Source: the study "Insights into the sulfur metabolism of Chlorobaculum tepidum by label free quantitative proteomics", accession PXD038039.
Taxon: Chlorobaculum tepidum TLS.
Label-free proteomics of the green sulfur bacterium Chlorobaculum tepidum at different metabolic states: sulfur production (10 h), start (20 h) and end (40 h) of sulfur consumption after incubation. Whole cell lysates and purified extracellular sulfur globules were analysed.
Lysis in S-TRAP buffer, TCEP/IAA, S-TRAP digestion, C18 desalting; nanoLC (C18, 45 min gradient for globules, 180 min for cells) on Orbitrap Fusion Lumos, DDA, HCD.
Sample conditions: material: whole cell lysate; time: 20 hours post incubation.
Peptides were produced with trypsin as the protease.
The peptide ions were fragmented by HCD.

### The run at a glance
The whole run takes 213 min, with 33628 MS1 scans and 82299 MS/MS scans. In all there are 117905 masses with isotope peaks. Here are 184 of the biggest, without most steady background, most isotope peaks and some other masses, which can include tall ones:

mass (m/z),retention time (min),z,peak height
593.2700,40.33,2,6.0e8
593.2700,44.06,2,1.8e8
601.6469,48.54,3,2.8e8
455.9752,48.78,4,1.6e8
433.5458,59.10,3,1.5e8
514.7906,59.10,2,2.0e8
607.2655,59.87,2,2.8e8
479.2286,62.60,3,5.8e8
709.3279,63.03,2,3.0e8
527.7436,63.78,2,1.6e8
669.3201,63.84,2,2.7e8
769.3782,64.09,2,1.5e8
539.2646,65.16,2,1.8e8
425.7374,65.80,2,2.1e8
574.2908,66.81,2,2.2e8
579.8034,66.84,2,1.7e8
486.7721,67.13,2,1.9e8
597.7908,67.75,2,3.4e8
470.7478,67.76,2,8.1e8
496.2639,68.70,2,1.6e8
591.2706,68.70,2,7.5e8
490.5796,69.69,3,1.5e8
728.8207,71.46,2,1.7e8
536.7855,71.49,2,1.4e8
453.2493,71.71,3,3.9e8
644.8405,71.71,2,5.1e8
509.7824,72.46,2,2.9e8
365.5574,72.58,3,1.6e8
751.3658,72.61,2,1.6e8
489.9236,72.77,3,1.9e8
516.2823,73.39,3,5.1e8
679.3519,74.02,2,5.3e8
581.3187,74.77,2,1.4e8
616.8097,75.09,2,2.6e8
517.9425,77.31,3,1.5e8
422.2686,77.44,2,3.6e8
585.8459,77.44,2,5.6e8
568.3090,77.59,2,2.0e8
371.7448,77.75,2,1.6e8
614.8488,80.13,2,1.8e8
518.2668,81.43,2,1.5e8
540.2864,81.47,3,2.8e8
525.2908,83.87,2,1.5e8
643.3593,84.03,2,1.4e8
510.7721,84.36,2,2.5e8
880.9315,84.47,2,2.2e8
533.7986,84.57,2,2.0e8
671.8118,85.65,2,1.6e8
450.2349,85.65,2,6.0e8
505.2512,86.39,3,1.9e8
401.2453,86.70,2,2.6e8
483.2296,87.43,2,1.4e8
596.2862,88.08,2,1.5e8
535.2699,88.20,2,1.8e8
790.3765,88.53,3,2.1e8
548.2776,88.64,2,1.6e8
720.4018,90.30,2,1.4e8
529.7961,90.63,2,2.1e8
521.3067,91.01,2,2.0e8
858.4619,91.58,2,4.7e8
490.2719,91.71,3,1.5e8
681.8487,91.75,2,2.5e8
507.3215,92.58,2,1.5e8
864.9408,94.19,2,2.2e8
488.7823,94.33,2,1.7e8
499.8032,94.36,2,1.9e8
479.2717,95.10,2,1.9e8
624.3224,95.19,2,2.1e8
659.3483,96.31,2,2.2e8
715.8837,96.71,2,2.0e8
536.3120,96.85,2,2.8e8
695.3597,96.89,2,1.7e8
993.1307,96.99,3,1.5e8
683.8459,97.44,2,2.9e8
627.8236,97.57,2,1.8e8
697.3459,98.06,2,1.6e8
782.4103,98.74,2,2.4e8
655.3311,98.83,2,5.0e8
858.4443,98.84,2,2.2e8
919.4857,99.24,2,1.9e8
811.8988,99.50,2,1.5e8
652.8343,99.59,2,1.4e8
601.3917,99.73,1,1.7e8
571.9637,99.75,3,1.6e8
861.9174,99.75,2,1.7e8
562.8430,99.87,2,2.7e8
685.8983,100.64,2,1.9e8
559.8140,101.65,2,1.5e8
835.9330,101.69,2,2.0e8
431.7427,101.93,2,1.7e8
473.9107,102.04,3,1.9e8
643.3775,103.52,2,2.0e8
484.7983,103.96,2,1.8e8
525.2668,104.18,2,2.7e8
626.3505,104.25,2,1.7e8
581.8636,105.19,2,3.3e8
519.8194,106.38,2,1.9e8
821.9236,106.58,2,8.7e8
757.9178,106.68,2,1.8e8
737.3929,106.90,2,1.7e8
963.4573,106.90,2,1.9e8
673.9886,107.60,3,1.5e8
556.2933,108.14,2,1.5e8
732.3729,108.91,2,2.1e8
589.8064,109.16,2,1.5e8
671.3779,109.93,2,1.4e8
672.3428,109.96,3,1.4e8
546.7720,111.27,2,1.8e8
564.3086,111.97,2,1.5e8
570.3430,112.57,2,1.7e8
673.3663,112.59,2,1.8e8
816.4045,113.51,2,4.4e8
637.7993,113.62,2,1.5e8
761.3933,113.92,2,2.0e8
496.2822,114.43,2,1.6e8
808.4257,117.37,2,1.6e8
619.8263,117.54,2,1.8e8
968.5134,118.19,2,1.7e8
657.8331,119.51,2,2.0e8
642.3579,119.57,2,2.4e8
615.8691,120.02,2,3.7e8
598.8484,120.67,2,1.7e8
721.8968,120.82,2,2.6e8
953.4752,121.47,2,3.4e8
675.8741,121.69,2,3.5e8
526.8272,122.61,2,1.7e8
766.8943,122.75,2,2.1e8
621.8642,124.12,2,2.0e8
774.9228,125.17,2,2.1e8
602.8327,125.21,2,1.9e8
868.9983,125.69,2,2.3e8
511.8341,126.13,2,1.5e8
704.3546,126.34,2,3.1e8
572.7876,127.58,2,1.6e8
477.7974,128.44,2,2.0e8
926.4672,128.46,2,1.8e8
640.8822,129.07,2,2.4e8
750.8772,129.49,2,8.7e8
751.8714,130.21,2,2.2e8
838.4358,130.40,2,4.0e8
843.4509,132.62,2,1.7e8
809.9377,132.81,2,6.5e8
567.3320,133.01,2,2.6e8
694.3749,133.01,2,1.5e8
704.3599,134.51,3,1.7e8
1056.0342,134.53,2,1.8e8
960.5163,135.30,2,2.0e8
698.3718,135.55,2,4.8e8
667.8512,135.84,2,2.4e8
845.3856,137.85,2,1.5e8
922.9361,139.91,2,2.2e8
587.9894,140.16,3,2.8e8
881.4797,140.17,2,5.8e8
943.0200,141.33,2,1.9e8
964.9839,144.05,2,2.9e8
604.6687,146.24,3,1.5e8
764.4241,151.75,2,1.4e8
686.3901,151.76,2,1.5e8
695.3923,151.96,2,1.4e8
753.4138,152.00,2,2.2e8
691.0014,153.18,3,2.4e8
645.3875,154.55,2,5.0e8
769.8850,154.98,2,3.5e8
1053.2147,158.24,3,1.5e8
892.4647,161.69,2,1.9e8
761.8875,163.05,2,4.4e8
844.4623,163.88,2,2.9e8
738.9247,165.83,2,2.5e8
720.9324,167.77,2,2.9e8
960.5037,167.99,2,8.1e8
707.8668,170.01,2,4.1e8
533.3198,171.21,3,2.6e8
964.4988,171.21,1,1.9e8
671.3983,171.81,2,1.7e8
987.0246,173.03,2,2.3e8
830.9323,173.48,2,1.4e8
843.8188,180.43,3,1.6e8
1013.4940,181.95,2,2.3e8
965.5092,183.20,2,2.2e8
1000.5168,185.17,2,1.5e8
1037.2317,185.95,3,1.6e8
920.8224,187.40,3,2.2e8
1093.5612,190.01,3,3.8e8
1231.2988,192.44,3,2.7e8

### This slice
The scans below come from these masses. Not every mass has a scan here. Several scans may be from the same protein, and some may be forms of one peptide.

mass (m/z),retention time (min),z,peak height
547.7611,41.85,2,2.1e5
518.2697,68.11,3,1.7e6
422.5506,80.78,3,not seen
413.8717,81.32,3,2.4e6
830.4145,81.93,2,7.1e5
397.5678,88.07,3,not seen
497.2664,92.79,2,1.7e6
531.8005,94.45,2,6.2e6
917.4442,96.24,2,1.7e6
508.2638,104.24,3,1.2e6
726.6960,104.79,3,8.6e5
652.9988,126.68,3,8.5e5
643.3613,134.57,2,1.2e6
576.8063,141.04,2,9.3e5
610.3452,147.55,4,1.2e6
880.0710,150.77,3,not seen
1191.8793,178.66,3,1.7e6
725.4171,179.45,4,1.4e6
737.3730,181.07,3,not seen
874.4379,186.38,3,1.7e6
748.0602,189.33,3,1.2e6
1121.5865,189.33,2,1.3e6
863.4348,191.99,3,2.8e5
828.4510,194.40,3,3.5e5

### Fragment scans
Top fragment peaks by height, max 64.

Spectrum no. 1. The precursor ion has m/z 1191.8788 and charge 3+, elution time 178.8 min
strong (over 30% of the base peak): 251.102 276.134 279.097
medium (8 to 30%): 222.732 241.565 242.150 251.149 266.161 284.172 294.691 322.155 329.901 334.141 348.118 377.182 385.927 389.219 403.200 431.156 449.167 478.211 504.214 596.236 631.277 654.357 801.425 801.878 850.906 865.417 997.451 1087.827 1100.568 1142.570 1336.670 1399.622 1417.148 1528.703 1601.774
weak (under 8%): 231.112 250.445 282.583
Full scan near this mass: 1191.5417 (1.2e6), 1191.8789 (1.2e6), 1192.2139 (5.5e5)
Matched peaks: none made
Suggested sequence: no reliable match

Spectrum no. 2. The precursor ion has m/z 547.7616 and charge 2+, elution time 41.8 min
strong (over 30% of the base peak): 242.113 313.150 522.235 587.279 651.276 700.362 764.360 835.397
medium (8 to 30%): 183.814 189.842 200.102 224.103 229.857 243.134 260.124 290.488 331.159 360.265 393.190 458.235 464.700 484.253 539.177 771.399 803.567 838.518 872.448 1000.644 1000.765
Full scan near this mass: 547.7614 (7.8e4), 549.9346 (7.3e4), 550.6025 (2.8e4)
Matched peaks: y(3) = 393.19; y(4) = 522.24; y(5) = 651.28; y(6) = 764.36; y(7) = 835.40; b(3) = 260.12; b(4) = 331.16; y(4)-CH4SO = 458.24; y(5)-CH4SO = 587.28; y(6)-CH4SO = 700.36; y(7)-CH4SO = 771.40; y(8)-CH4SO = 872.45; b(3)-H2O = 242.11; b(4)-H2O = 313.15; int IE = 243.13
Suggested sequence: ASTAIEEAM[Oxidation]R
Probability: 0.99
Protein: DNA polymerase III, delta subunit, putative (CT1606, Q8KC20)

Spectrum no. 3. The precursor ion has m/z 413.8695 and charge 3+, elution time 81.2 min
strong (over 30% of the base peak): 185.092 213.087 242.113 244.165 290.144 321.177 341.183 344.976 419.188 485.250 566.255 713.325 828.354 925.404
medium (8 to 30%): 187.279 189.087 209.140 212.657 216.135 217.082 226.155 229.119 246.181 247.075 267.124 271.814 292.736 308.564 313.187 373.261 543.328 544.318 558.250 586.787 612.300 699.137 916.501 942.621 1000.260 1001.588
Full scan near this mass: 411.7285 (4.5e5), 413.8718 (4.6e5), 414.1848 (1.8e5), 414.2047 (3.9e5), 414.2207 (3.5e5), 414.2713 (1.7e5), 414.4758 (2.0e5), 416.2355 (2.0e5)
Matched peaks: y(2) = 290.14; y(3) = 419.19; y(4) = 566.26; y(5) = 713.33; y(6) = 828.35; y(7) = 925.40; int SKP = 313.19; int KPD = 341.18
Suggested sequence: VSKPDFFEDR
Probability: 0.90
Protein: Coenzyme Q-binding protein COQ10 START domain-containing protein (CT0933, Q8KDW1)

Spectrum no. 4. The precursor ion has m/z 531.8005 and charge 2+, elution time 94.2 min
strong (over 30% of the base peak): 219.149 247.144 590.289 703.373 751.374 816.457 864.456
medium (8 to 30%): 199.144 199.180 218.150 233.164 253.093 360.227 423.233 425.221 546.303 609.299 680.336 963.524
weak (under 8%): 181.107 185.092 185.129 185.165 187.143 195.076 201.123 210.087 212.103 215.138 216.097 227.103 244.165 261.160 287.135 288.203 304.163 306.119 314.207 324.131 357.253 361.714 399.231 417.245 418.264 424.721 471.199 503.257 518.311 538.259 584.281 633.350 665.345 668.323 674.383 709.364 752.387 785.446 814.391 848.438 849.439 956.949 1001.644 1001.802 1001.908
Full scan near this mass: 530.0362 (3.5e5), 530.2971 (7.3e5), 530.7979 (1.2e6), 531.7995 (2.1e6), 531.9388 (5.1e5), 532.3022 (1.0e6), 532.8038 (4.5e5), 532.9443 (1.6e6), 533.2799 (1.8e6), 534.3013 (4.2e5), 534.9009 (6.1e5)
Matched peaks: y(2) = 304.16; y(4) = 503.26; y(5) = 590.29; y(6) = 703.37; y(7) = 816.46; y(8) = 963.52; b(2) = 247.14; b(3) = 360.23; y(2)-NH3 = 287.14; a(2) = 219.15; int IS = 201.12; int SQ = 216.10; int FI-CO = 233.16; int FI = 261.16; int IIS = 314.21
Suggested sequence: VFIISQAER
Probability: 0.99
Protein: DNA polymerase III, delta subunit, putative (CT1606, Q8KC20)
Probable second peptide in the scan: VVIAAADTFR (2+), giving b(2) = 199.14; y(3) = 423.23; y(4) = 538.26; y(5) = 609.30; y(6) = 680.34; y(7) = 751.37; y(8) = 864.46

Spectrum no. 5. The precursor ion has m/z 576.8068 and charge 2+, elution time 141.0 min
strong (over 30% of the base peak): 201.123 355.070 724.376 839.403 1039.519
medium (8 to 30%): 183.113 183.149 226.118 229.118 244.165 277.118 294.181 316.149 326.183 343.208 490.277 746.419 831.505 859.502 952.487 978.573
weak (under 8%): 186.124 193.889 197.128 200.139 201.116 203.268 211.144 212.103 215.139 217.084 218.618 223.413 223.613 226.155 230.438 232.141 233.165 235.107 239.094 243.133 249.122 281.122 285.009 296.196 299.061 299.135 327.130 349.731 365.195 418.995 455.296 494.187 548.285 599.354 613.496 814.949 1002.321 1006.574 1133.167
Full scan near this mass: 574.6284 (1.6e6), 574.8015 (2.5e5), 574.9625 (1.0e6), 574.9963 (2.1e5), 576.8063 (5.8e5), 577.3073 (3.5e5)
Matched peaks: y(3) = 343.21; y(4) = 490.28; y(6) = 724.38; y(7) = 839.40; y(8) = 952.49; y(9) = 1039.52; b(2) = 201.12; y(3)-NH3 = 326.18; b(2)-H2O = 183.11; b(3)-H2O = 296.20; int ID = 229.12; int FS = 235.11; int SID = 316.15
Suggested sequence: LSIDFSFPAR
Probability: 0.99
Protein: Hydroxyneurosporene dehydrogenase (crtC, Q9F723)

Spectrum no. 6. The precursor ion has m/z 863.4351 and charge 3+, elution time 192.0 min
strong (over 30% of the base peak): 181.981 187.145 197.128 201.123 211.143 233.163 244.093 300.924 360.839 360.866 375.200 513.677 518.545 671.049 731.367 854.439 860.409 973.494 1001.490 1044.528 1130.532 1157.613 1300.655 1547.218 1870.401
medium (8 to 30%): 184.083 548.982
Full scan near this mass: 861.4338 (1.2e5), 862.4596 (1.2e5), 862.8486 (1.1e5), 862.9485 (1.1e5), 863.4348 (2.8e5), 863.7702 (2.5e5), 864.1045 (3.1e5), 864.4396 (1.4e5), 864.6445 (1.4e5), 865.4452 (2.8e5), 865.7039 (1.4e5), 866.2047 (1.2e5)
Matched peaks: y(3) = 375.20; y(6) = 731.37; y(7) = 860.41; y(8) = 973.49; y(9) = 1044.53; y(10) = 1157.61; b(9) = 1001.49; b(10) = 1130.53; int EN = 244.09
Suggested sequence: [Gln->pyro-Glu]-QFVADSEKLEVAMLAIENELAER
Probability: 0.90
Protein: UvrABC system protein B (uvrB, Q8KC79)

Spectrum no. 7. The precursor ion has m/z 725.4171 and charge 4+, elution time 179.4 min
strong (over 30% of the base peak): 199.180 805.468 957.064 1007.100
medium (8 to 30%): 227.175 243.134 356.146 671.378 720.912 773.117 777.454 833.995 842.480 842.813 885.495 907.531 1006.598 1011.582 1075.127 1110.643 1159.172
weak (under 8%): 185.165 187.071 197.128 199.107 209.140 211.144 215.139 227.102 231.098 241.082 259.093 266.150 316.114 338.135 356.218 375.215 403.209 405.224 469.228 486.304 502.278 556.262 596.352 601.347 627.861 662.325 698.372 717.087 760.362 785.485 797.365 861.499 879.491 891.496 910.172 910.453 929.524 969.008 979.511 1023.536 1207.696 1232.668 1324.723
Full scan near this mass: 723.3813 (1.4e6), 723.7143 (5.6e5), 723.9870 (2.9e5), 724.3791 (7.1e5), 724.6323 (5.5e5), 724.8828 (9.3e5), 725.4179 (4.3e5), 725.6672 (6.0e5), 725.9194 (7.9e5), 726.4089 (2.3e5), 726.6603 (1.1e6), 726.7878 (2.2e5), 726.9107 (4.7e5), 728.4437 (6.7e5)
Matched peaks: y(4) = 486.30; y(7) = 785.49; y(9) = 1011.58; y(11)^2+ = 627.86; y(12)^2+ = 671.38; y(13)^2+ = 720.91; y(14)^2+ = 777.45; y(15)^2+ = 834.00; y(16)^2+ = 907.53; y(17)^2+ = 957.06; y(18)^2+ = 1006.60; y(19)^2+ = 1075.13; y(19)^3+ = 717.09; y(20)^2+ = 1110.64; y(21)^2+ = 1159.17; y(21)^3+ = 773.12; y(22)^2+ = 1207.70; y(22)^3+ = 805.47; y(24)^3+ = 891.50; b(2) = 227.18; b(3) = 356.22; b(11) = 1232.67; y(12)-NH3 = 1324.72; a(2) = 199.18; int TI-H2O = 197.13; int PT = 199.11; int LP = 211.14; int TI = 215.14; int EP = 227.10; int EE-CO = 231.10; int EE-H2O = 241.08; int LE = 243.13; int EE = 259.09; int PPA = 266.15; int EEP-H2O = 338.14; int EEP = 356.15; int PPAH = 403.21; int PAHV = 405.22; int LEEP = 469.23; int PPAHV = 502.28; int PPAHVV = 601.35; y(18)^2+ 13C = 1007.10
Suggested sequence: LLEEPPAHVVFILVSSRPESVLPTIR
Probability: 0.99
Protein: DNA polymerase III, delta subunit, putative (CT1606, Q8KC20)

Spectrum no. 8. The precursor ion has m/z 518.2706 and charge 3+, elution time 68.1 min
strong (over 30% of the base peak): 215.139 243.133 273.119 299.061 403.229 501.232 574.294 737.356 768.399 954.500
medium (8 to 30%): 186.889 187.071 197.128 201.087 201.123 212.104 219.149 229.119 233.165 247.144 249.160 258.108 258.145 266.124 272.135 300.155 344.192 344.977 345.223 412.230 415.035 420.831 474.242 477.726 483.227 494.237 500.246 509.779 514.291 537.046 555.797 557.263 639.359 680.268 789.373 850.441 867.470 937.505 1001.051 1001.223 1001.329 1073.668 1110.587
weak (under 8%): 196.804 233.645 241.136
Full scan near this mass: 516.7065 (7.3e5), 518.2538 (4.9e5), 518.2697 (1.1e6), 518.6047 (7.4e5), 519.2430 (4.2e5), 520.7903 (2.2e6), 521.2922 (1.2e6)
Matched peaks: y(3) = 412.23; y(5) = 639.36; y(6) = 768.40; y(7) = 867.47; y(8) = 954.50; y(10) = 1110.59; y(10)^2+ = 555.80; b(2) = 243.13; y(2)-NH3 = 258.15; y(7)-NH3 = 850.44; a(2) = 215.14; int AEG = 258.11; int EVQH = 494.24
Suggested sequence: LEAEGVSVEVQHQK
Probability: 0.99
Protein: Hydroxyneurosporene dehydrogenase (crtC, Q9F723)

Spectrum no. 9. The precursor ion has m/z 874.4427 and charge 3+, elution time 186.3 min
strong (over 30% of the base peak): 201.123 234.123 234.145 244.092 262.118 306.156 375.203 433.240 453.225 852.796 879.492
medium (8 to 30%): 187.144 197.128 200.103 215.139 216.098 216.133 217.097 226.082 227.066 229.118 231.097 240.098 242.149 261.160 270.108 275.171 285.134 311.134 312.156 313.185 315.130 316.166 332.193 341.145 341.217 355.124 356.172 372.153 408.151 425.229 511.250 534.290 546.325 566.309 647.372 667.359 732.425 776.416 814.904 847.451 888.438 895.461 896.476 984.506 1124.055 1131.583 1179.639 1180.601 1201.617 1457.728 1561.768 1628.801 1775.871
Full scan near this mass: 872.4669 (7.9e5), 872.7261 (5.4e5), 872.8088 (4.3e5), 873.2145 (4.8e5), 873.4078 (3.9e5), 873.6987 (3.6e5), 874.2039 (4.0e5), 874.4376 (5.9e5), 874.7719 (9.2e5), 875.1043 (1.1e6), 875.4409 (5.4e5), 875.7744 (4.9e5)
Matched peaks: b(3) = 375.20; b(8)^2+ = 453.23; b(20)^2+ = 1124.06; y(13)-NH3 = 1457.73
Suggested sequence: QFVADSEKLEVAM[Oxidation]LAIENELAER
Probability: 0.60
Protein: UvrABC system protein B (uvrB, Q8KC79), if the peptide is right

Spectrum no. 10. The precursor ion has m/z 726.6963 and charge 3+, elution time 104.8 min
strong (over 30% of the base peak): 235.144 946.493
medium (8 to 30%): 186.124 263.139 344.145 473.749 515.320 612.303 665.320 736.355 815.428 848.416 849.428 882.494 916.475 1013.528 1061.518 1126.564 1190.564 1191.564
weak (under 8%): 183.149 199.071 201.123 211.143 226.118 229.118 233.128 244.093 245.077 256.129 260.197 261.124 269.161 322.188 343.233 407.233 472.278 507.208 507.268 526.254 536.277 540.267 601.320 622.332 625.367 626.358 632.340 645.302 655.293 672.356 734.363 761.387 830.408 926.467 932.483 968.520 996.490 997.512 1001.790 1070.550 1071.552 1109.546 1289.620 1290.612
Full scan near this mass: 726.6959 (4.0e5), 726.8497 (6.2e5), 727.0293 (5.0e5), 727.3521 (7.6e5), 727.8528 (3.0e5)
Matched peaks: y(2) = 260.20; y(5) = 515.32; y(8) = 815.43; y(9) = 916.48; y(10) = 1013.53; y(10)^2+ = 507.27; y(11) = 1070.55; y(16)^2+ = 830.41; b(3) = 244.09; b(6) = 632.34; b(7) = 761.39; b(8) = 848.42; y(4)-NH3^2+ = 201.12; y(6)-H2O = 625.37; y(6)-NH3 = 626.36; int GPT = 256.13; y(11) 13C = 1071.55
Suggested sequence: GGEFKLESPYGPTGDQPSAIK
Probability: 0.99
Protein: UvrABC system protein B (uvrB, Q8KC79)
Probable second peptide in the scan: YVEDPLAEEM[Oxidation]LK (2+), giving b(2) = 263.14; y(3) = 407.23; b(4) = 507.21; y(4) = 536.28; y(5) = 665.32; y(6) = 736.36; y(8) = 946.49; y(9) = 1061.52; y(10) = 1190.56

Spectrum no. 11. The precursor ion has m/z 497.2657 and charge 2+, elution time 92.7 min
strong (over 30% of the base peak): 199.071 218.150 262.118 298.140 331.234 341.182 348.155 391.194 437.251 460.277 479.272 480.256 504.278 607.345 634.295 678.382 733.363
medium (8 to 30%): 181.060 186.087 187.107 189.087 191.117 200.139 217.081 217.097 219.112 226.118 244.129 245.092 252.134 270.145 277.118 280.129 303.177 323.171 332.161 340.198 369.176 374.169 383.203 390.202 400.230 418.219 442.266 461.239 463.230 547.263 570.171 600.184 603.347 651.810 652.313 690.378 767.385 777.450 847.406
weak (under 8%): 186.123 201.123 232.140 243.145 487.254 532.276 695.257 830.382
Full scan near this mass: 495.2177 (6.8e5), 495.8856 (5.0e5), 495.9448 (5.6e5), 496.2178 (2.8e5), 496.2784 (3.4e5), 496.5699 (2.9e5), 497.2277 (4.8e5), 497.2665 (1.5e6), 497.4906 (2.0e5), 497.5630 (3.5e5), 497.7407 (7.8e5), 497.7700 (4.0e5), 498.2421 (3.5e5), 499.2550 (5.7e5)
Matched peaks: y(2) = 218.15; y(3) = 331.23; y(4) = 460.28; y(5) = 607.35; y(6) = 678.38; y(7) = 777.45; b(2) = 217.08; y(2)-H2O = 200.14; y(2)-NH3 = 201.12; y(4)-H2O = 442.27; b(2)-H2O = 199.07; b(3)-H2O = 298.14; b(4)-H2O = 369.18; a(2) = 189.09; int AFE = 348.16; int FEL = 390.20; int AFEL = 461.24
Suggested sequence: ESVAFELAK
Probability: 0.99
Protein: DNA polymerase III, delta subunit, putative (CT1606, Q8KC20)

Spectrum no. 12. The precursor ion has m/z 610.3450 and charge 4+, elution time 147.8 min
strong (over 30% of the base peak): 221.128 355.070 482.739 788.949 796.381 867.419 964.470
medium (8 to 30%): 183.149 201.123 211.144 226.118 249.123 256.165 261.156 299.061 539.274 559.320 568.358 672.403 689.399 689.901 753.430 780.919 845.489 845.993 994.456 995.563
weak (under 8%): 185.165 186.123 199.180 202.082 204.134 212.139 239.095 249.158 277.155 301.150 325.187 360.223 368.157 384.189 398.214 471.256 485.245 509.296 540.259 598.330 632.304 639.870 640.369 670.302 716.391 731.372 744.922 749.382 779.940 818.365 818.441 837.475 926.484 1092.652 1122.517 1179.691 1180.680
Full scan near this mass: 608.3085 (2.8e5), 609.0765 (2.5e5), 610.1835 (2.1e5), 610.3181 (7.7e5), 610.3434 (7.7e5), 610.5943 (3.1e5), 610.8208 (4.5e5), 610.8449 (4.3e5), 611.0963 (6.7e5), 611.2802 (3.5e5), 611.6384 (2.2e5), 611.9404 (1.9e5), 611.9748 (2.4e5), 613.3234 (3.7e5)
Matched peaks: y(2) = 261.16; y(3) = 398.21; y(4) = 485.25; y(5) = 598.33; y(11)^2+ = 639.87; y(12)^2+ = 689.40; y(13)^2+ = 753.43; y(14)^2+ = 788.95; y(15)^2+ = 845.49; y(18)^2+ = 995.56; b(2) = 249.12; b(7) = 749.38; y(13)-NH3^2+ = 744.92; y(14)-H2O^2+ = 779.94; b(6)-H2O = 632.30; b(7)-H2O = 731.37; a(2) = 221.13; int VSN = 301.15; y(11)^2+ 13C = 640.37; y(12)^2+ 13C = 689.90; y(15)^2+ 13C = 845.99
Suggested sequence: TFTVSNVIAQVNRPTLVLSHNK
Probability: 0.99
Protein: UvrABC system protein B (uvrB, Q8KC79)
Probable second peptide in the scan: AALPAWANFMK (2+), giving b(3) = 256.17; y(6) = 796.38; y(7) = 867.42; y(8) = 964.47

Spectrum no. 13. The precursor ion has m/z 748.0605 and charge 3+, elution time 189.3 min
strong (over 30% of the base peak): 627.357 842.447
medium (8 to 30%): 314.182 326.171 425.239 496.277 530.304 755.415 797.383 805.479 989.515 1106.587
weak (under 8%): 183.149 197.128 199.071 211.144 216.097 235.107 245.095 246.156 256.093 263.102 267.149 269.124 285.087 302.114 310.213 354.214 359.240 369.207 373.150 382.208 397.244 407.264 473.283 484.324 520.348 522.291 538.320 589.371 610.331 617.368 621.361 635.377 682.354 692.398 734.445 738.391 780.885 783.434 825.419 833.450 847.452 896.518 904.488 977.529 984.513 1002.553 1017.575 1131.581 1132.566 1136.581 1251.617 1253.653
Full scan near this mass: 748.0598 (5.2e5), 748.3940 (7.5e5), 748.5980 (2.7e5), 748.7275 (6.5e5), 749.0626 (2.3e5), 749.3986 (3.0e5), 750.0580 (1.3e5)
Matched peaks: y(2) = 246.16; y(3) = 359.24; y(4) = 473.28; y(5) = 530.30; y(6) = 627.36; y(6)^2+ = 314.18; y(7) = 755.42; y(8) = 842.45; y(9) = 989.52; y(10) = 1136.58; y(11) = 1251.62; b(2) = 211.14; b(3) = 310.21; b(4) = 407.26; b(5) = 520.35; b(6) = 635.38; b(7) = 734.45; b(8) = 805.48; b(10) = 1106.59; b(11) = 1253.65; y(6)-NH3 = 610.33; y(7)-NH3 = 738.39; y(8)-NH3 = 825.42; b(6)-H2O = 617.37; a(2) = 183.15; int PV = 197.13; int SQ = 216.10; int FS = 235.11; int DF = 263.10; int PGN = 269.12; int WD = 302.11; int PID = 326.17; int AWD = 373.15; int PGNL = 382.21; int VPID = 425.24; int PIDVA = 496.28; int PVPID = 522.29; int PVPIDV = 621.36; int PIDVAW = 682.35
Suggested sequence: LPVPIDVAWDFFSQPGNLAR
Probability: 0.99
Protein: Coenzyme Q-binding protein COQ10 START domain-containing protein (CT0933, Q8KDW1)

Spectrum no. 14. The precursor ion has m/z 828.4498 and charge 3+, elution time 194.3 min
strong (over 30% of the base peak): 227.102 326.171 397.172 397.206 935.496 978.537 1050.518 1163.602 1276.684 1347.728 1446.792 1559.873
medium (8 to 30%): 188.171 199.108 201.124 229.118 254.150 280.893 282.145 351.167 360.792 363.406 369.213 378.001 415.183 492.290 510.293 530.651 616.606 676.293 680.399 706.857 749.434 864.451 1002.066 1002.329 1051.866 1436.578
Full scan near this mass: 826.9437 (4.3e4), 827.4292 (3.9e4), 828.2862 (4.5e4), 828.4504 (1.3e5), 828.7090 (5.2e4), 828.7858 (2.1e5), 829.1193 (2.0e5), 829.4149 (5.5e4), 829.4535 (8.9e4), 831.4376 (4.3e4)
Matched peaks: y(4) = 492.29; y(6) = 749.43; y(7) = 864.45; y(8) = 935.50; y(9) = 1050.52; y(10) = 1163.60; y(11) = 1276.68; y(12) = 1347.73; y(13) = 1446.79; y(14) = 1559.87; y(18)^2+ = 978.54; b(4) = 415.18; b(3)-H2O = 282.15; b(4)-H2O = 397.17; int PE-CO = 199.11; int LD-CO = 201.12; int PE = 227.10; int LD = 229.12; int DLP = 326.17; int PEVA = 397.21; int PEVAL = 510.29
Suggested sequence: EGLDLPEVALVAILDADKEGFLR
Probability: 0.99
Protein: UvrABC system protein B (uvrB, Q8KC79)

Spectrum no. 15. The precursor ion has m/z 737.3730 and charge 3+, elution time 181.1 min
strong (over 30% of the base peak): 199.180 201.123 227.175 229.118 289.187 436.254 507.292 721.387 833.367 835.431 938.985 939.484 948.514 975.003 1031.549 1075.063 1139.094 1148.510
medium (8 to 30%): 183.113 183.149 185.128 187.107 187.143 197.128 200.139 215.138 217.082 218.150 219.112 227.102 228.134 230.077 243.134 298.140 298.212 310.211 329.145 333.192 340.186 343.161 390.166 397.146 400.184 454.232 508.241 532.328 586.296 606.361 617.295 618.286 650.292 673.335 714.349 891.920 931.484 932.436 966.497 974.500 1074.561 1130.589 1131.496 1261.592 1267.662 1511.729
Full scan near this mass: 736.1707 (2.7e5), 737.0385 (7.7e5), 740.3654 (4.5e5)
Matched peaks: none made
Suggested sequence: unassigned

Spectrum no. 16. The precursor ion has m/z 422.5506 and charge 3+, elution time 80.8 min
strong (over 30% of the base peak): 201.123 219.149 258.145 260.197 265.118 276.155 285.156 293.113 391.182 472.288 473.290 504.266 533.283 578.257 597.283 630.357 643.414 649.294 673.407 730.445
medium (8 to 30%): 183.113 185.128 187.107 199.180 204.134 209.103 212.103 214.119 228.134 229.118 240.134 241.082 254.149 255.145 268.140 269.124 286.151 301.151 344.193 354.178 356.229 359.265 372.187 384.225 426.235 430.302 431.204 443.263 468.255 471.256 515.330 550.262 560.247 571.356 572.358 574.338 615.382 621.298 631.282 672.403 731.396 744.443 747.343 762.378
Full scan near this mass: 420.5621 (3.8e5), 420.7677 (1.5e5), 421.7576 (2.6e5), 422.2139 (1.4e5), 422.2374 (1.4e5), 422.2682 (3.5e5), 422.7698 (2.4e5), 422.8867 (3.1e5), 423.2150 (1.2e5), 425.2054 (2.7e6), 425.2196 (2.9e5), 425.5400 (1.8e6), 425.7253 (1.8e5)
Matched peaks: y(2) = 276.16; y(3) = 391.18; y(4) = 504.27; b(2) = 286.15; b(4) = 578.26; b(5) = 649.29; b(6) = 762.38; y(2)-H2O = 258.15; b(2)-H2O = 268.14; b(2)-NH3 = 269.12; b(3)-H2O = 431.20; b(4)-H2O = 560.25; b(5)-H2O = 631.28; a(4) = 550.26; a(5) = 621.30
Suggested sequence: ERYEALLDEK
Probability: 0.99
Protein: DNA polymerase III, delta subunit, putative (CT1606, Q8KC20)

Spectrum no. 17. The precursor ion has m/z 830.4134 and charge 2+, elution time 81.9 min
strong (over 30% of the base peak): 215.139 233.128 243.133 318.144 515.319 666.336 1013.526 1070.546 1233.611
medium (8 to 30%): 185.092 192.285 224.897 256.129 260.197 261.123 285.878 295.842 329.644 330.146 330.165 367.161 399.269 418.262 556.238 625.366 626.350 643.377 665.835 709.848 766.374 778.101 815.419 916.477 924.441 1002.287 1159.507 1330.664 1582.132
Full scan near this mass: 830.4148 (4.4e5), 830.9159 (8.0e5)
Compared with scan 10, this peptide measures about 518.25 Da lighter. The peaks in common include that scan's y(2), y(5), y(8), y(9), y(10) and y(11). Shifted by that mass: that scan's b(7) to 243.13 (b(2) here), b(8) to 330.17 (b(3) here).
Matched peaks: y(2) = 260.20; y(4) = 418.26; y(5) = 515.32; y(6) = 643.38; y(8) = 815.42; y(9) = 916.48; y(10) = 1013.53; y(11) = 1070.55; y(12) = 1233.61; y(13) = 1330.66; y(13)^2+ = 665.84; b(2) = 243.13; b(3) = 330.17; y(6)-H2O = 625.37; y(6)-NH3 = 626.35; a(2) = 215.14; int SP = 185.09; int PY-CO = 233.13; int GPT = 256.13; int PY = 261.12; int PYG = 318.14
Suggested sequence: LESPYGPTGDQPSAIK
Probability: 0.99
Protein: UvrABC system protein B (uvrB, Q8KC79)

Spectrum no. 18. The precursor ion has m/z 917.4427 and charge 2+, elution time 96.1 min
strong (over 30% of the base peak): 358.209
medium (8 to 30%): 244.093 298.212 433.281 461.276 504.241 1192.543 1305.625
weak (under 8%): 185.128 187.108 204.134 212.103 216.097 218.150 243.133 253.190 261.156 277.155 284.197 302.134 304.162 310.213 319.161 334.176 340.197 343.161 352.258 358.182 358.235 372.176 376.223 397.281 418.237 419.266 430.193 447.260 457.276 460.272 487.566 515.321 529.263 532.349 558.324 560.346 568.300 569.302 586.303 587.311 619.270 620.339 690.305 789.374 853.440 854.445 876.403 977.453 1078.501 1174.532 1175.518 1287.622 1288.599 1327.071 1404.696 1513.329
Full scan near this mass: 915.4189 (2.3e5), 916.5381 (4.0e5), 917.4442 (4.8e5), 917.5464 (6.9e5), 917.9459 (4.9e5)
Matched peaks: y(2) = 304.16; y(4) = 504.24; y(5) = 619.27; y(6) = 690.31; y(7) = 789.37; y(8) = 876.40; y(9) = 977.45; y(10) = 1078.50; y(11) = 1192.54; y(12) = 1305.63; y(13) = 1404.70; b(2) = 187.11; b(3) = 302.13; b(4) = 430.19; b(5) = 529.26; y(11)-H2O = 1174.53; y(11)-NH3 = 1175.52; y(12)-H2O = 1287.62; y(12)-NH3 = 1288.60; int VDQ = 343.16
Suggested sequence: SVDQVLNTTSVADAEER
Probability: 0.99
Protein: UvrABC system protein B (uvrB, Q8KC79)

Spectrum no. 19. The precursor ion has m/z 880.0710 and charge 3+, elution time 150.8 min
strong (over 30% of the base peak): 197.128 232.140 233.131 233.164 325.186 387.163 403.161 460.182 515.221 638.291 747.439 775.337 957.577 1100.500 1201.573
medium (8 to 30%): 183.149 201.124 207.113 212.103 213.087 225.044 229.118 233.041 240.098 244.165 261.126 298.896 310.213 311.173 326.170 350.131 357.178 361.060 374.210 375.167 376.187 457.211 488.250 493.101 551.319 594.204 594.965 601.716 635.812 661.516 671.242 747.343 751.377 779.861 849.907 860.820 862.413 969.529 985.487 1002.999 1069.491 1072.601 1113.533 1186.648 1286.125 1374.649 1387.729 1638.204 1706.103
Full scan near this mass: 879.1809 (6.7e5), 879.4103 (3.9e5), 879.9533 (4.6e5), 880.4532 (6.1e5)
Matched peaks: y(2) = 232.14; y(5) = 638.29; y(6) = 751.38; y(6)^2+ = 376.19; y(9) = 1113.53; y(12) = 1374.65; b(3) = 387.16; b(4) = 515.22; b(6) = 775.34; b(9) = 1100.50; y(4)-H2O = 457.21; y(7)-NH3 = 862.41; a(6) = 747.34; int PLD = 326.17; int YPL = 374.21
Suggested sequence: RDDQPYPLDYGGFSFQLYQDGR as its M+1 isotope
Probability: 0.90
Protein: Hydroxyneurosporene dehydrogenase (crtC, Q9F723)

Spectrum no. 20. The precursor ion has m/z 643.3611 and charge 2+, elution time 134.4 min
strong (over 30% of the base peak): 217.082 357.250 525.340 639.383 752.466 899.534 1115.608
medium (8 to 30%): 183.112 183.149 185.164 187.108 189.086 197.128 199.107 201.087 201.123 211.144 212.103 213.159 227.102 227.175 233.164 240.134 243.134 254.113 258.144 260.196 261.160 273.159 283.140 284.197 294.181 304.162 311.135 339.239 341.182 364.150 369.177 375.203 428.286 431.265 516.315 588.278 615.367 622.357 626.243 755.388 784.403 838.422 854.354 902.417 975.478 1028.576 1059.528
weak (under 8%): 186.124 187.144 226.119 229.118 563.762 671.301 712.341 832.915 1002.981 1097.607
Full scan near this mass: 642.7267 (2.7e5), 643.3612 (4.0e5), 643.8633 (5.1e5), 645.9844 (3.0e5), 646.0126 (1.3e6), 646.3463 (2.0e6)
Matched peaks: y(2) = 260.20; y(3) = 357.25; y(4) = 428.29; y(5) = 525.34; y(6) = 639.38; y(7) = 752.47; y(8) = 899.53; y(9) = 1028.58; y(10) = 1115.61; b(3) = 258.14; y(3)-H2O = 339.24; y(6)-NH3 = 622.36; y(10)-H2O = 1097.61; b(3)-H2O = 240.13; b(4)-H2O = 369.18; int IS-H2O = 183.11; int PL-CO = 183.15; int SE-CO = 189.09; int IS = 201.12; int PL = 211.14; int NP = 212.10; int SE = 217.08; int FL-CO = 233.16; int FL = 261.16; int NPA = 283.14; int SEF = 364.15; int FLN = 375.20
Suggested sequence: GISEFLNPAPLK
Probability: 0.99
Protein: Hydroxyneurosporene dehydrogenase (crtC, Q9F723)

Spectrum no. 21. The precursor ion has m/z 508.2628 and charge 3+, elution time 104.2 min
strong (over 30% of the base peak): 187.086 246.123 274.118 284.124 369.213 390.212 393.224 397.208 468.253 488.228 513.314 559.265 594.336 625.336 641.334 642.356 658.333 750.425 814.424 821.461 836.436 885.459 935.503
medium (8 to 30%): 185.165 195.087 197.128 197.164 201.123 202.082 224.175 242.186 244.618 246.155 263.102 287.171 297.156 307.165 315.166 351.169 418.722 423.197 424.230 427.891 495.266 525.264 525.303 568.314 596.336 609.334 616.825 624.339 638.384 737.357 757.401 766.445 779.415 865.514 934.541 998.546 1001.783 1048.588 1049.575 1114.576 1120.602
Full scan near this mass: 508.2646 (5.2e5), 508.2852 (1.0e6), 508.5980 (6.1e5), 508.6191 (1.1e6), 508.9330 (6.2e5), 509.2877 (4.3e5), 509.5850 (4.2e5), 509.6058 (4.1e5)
Matched peaks: y(4) = 513.31; y(5) = 642.36; y(6) = 779.42; y(6)^2+ = 390.21; y(7) = 836.44; y(7)^2+ = 418.72; y(8) = 935.50; y(8)^2+ = 468.25; y(9) = 1048.59; y(10)^2+ = 568.31; y(11)^2+ = 625.34; b(2) = 274.12; y(11)-NH3^2+ = 616.83; a(2) = 246.12; int NSI-H2O = 297.16; int NSI = 315.17; int VGHE = 423.20
Suggested sequence: SWNSIVGHEPQLR
Probability: 0.99
Protein: DNA polymerase III, delta subunit, putative (CT1606, Q8KC20)
Probable second peptide in the scan: KLPADIAGVVAHGM[Oxidation]K (3+), giving b(2) = 242.19; y(3) = 351.17; y(4) = 488.23; b(5) = 525.30; y(5) = 559.27; b(6) = 638.38; y(6) = 658.33; y(7) = 757.40; b(8) = 766.45; y(8) = 814.42; b(9) = 865.51; y(9) = 885.46; y(10) = 998.55

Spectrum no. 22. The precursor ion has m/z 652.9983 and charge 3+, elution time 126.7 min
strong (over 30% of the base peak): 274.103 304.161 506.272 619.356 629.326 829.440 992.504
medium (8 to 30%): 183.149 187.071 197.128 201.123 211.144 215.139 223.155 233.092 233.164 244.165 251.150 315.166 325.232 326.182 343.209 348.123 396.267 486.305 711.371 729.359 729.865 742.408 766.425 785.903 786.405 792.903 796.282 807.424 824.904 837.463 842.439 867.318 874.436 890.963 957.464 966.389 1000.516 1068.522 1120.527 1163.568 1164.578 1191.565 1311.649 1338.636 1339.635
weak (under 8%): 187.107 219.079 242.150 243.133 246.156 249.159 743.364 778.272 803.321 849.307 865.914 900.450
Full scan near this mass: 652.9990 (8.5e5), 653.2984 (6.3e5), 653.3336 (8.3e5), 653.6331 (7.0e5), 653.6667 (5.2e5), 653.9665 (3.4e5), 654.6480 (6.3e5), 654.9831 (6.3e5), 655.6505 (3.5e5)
Matched peaks: y(2) = 246.16; y(3) = 343.21; y(4) = 506.27; y(5) = 619.36; y(6) = 766.43; y(7) = 837.46; y(8) = 1000.52; y(12)^2+ = 729.36; y(13)^2+ = 785.90; y(14)^2+ = 842.44; b(3) = 274.10; b(9) = 957.46; b(10) = 1120.53; b(11) = 1191.57; b(12) = 1338.64; y(3)-NH3 = 326.18; a(11) = 1163.57; y(13)^2+ 13C = 786.41; a(11) 13C = 1164.58; b(12) 13C = 1339.64
Suggested sequence: SGEIIGRDEYAFIYPAR
Probability: 0.99
Protein: UvrABC system protein B (uvrB, Q8KC79)

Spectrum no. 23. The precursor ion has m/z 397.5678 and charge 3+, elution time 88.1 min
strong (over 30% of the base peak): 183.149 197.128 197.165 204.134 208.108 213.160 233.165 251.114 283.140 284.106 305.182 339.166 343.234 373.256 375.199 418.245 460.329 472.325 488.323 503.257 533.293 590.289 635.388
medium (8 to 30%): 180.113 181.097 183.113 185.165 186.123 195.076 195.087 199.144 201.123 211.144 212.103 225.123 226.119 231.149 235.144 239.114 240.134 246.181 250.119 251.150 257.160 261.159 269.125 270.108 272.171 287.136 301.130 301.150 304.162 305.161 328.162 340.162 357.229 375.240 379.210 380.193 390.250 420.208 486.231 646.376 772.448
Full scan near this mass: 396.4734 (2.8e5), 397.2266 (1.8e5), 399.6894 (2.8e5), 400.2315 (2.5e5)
Relative to scan 4, the neutral mass is about 128.10 Da heavier. Shared peaks include scan 4's y(2), y(4) and y(5). Moved by the same mass: scan 4's b(2) to 375.24 (b(3) here), b(3) to 488.32 (b(4) here).
Matched peaks: y(2) = 304.16; y(3) = 375.20; y(4) = 503.26; y(5) = 590.29; b(3) = 375.24; b(4) = 488.32; y(2)-NH3 = 287.14; y(4)-NH3 = 486.23; b(2)-NH3 = 211.14; b(3)-H2O = 357.23; a(4) = 460.33
Suggested sequence: KVFIISQAER
Probability: 0.99
Protein: DNA polymerase III, delta subunit, putative (CT1606, Q8KC20)

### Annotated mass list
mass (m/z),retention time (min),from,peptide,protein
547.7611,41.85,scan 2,ASTAIEEAM[Oxidation]R,"DNA polymerase III, delta subunit, putative (Q8KC20)"
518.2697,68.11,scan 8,LEAEGVSVEVQHQK,crtC
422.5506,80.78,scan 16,ERYEALLDEK,"DNA polymerase III, delta subunit, putative (Q8KC20)"
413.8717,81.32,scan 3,VSKPDFFEDR,Coenzyme Q-binding protein COQ10 START domain-containing protein (Q8KDW1)
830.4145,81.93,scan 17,LESPYGPTGDQPSAIK,uvrB
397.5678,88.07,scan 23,KVFIISQAER,"DNA polymerase III, delta subunit, putative (Q8KC20)"
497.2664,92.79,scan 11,ESVAFELAK,"DNA polymerase III, delta subunit, putative (Q8KC20)"
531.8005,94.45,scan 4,VFIISQAER,"DNA polymerase III, delta subunit, putative (Q8KC20)"
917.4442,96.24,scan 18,SVDQVLNTTSVADAEER,uvrB
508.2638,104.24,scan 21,SWNSIVGHEPQLR,"DNA polymerase III, delta subunit, putative (Q8KC20)"
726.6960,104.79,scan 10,GGEFKLESPYGPTGDQPSAIK,uvrB
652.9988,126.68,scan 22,SGEIIGRDEYAFIYPAR,uvrB
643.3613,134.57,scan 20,GISEFLNPAPLK,crtC
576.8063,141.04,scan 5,LSIDFSFPAR,crtC
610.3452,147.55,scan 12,TFTVSNVIAQVNRPTLVLSHNK,uvrB
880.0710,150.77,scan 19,RDDQPYPLDYGGFSFQLYQDGR as its M+1 isotope,crtC
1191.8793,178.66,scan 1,unknown,-
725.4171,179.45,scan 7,LLEEPPAHVVFILVSSRPESVLPTIR,"DNA polymerase III, delta subunit, putative (Q8KC20)"
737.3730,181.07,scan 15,unknown,-
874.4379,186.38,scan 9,QFVADSEKLEVAM[Oxidation]LAIENELAER (uncertain),"uvrB, if the peptide is right"
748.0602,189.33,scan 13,LPVPIDVAWDFFSQPGNLAR,Coenzyme Q-binding protein COQ10 START domain-containing protein (Q8KDW1)
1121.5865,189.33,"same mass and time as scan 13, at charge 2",LPVPIDVAWDFFSQPGNLAR,Coenzyme Q-binding protein COQ10 START domain-containing protein (Q8KDW1)
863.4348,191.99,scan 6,[Gln->pyro-Glu]-QFVADSEKLEVAMLAIENELAER,uvrB
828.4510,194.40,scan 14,EGLDLPEVALVAILDADKEGFLR,uvrB

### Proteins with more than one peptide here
- Scans 2, 4, 7, 11, 16, 21 and 23: 7 peptides of DNA polymerase III, delta subunit, putative (CT1606, Q8KC20). These scans cover residues 2-14, 40-48, 110-119, 157-166, 178-203 and 354-363 of its 390 residues.
- Scans 3 and 13: 2 peptides of Coenzyme Q-binding protein COQ10 START domain-containing protein (CT0933, Q8KDW1). These scans cover residues 12-31 and 77-86 of its 159 residues.
- Scans 5, 8, 19 and 20: 4 peptides of Hydroxyneurosporene dehydrogenase (crtC, Q9F723). These scans cover residues 63-84, 125-134, 286-299 and 328-339 of its 382 residues.
- Scans 6, 10, 12, 14, 17, 18 and 22: 7 peptides of UvrABC system protein B (uvrB, Q8KC79). These scans cover residues 8-28, 52-73, 237-276, 514-536 and 598-614 of its 684 residues. Scan 9 may belong here too.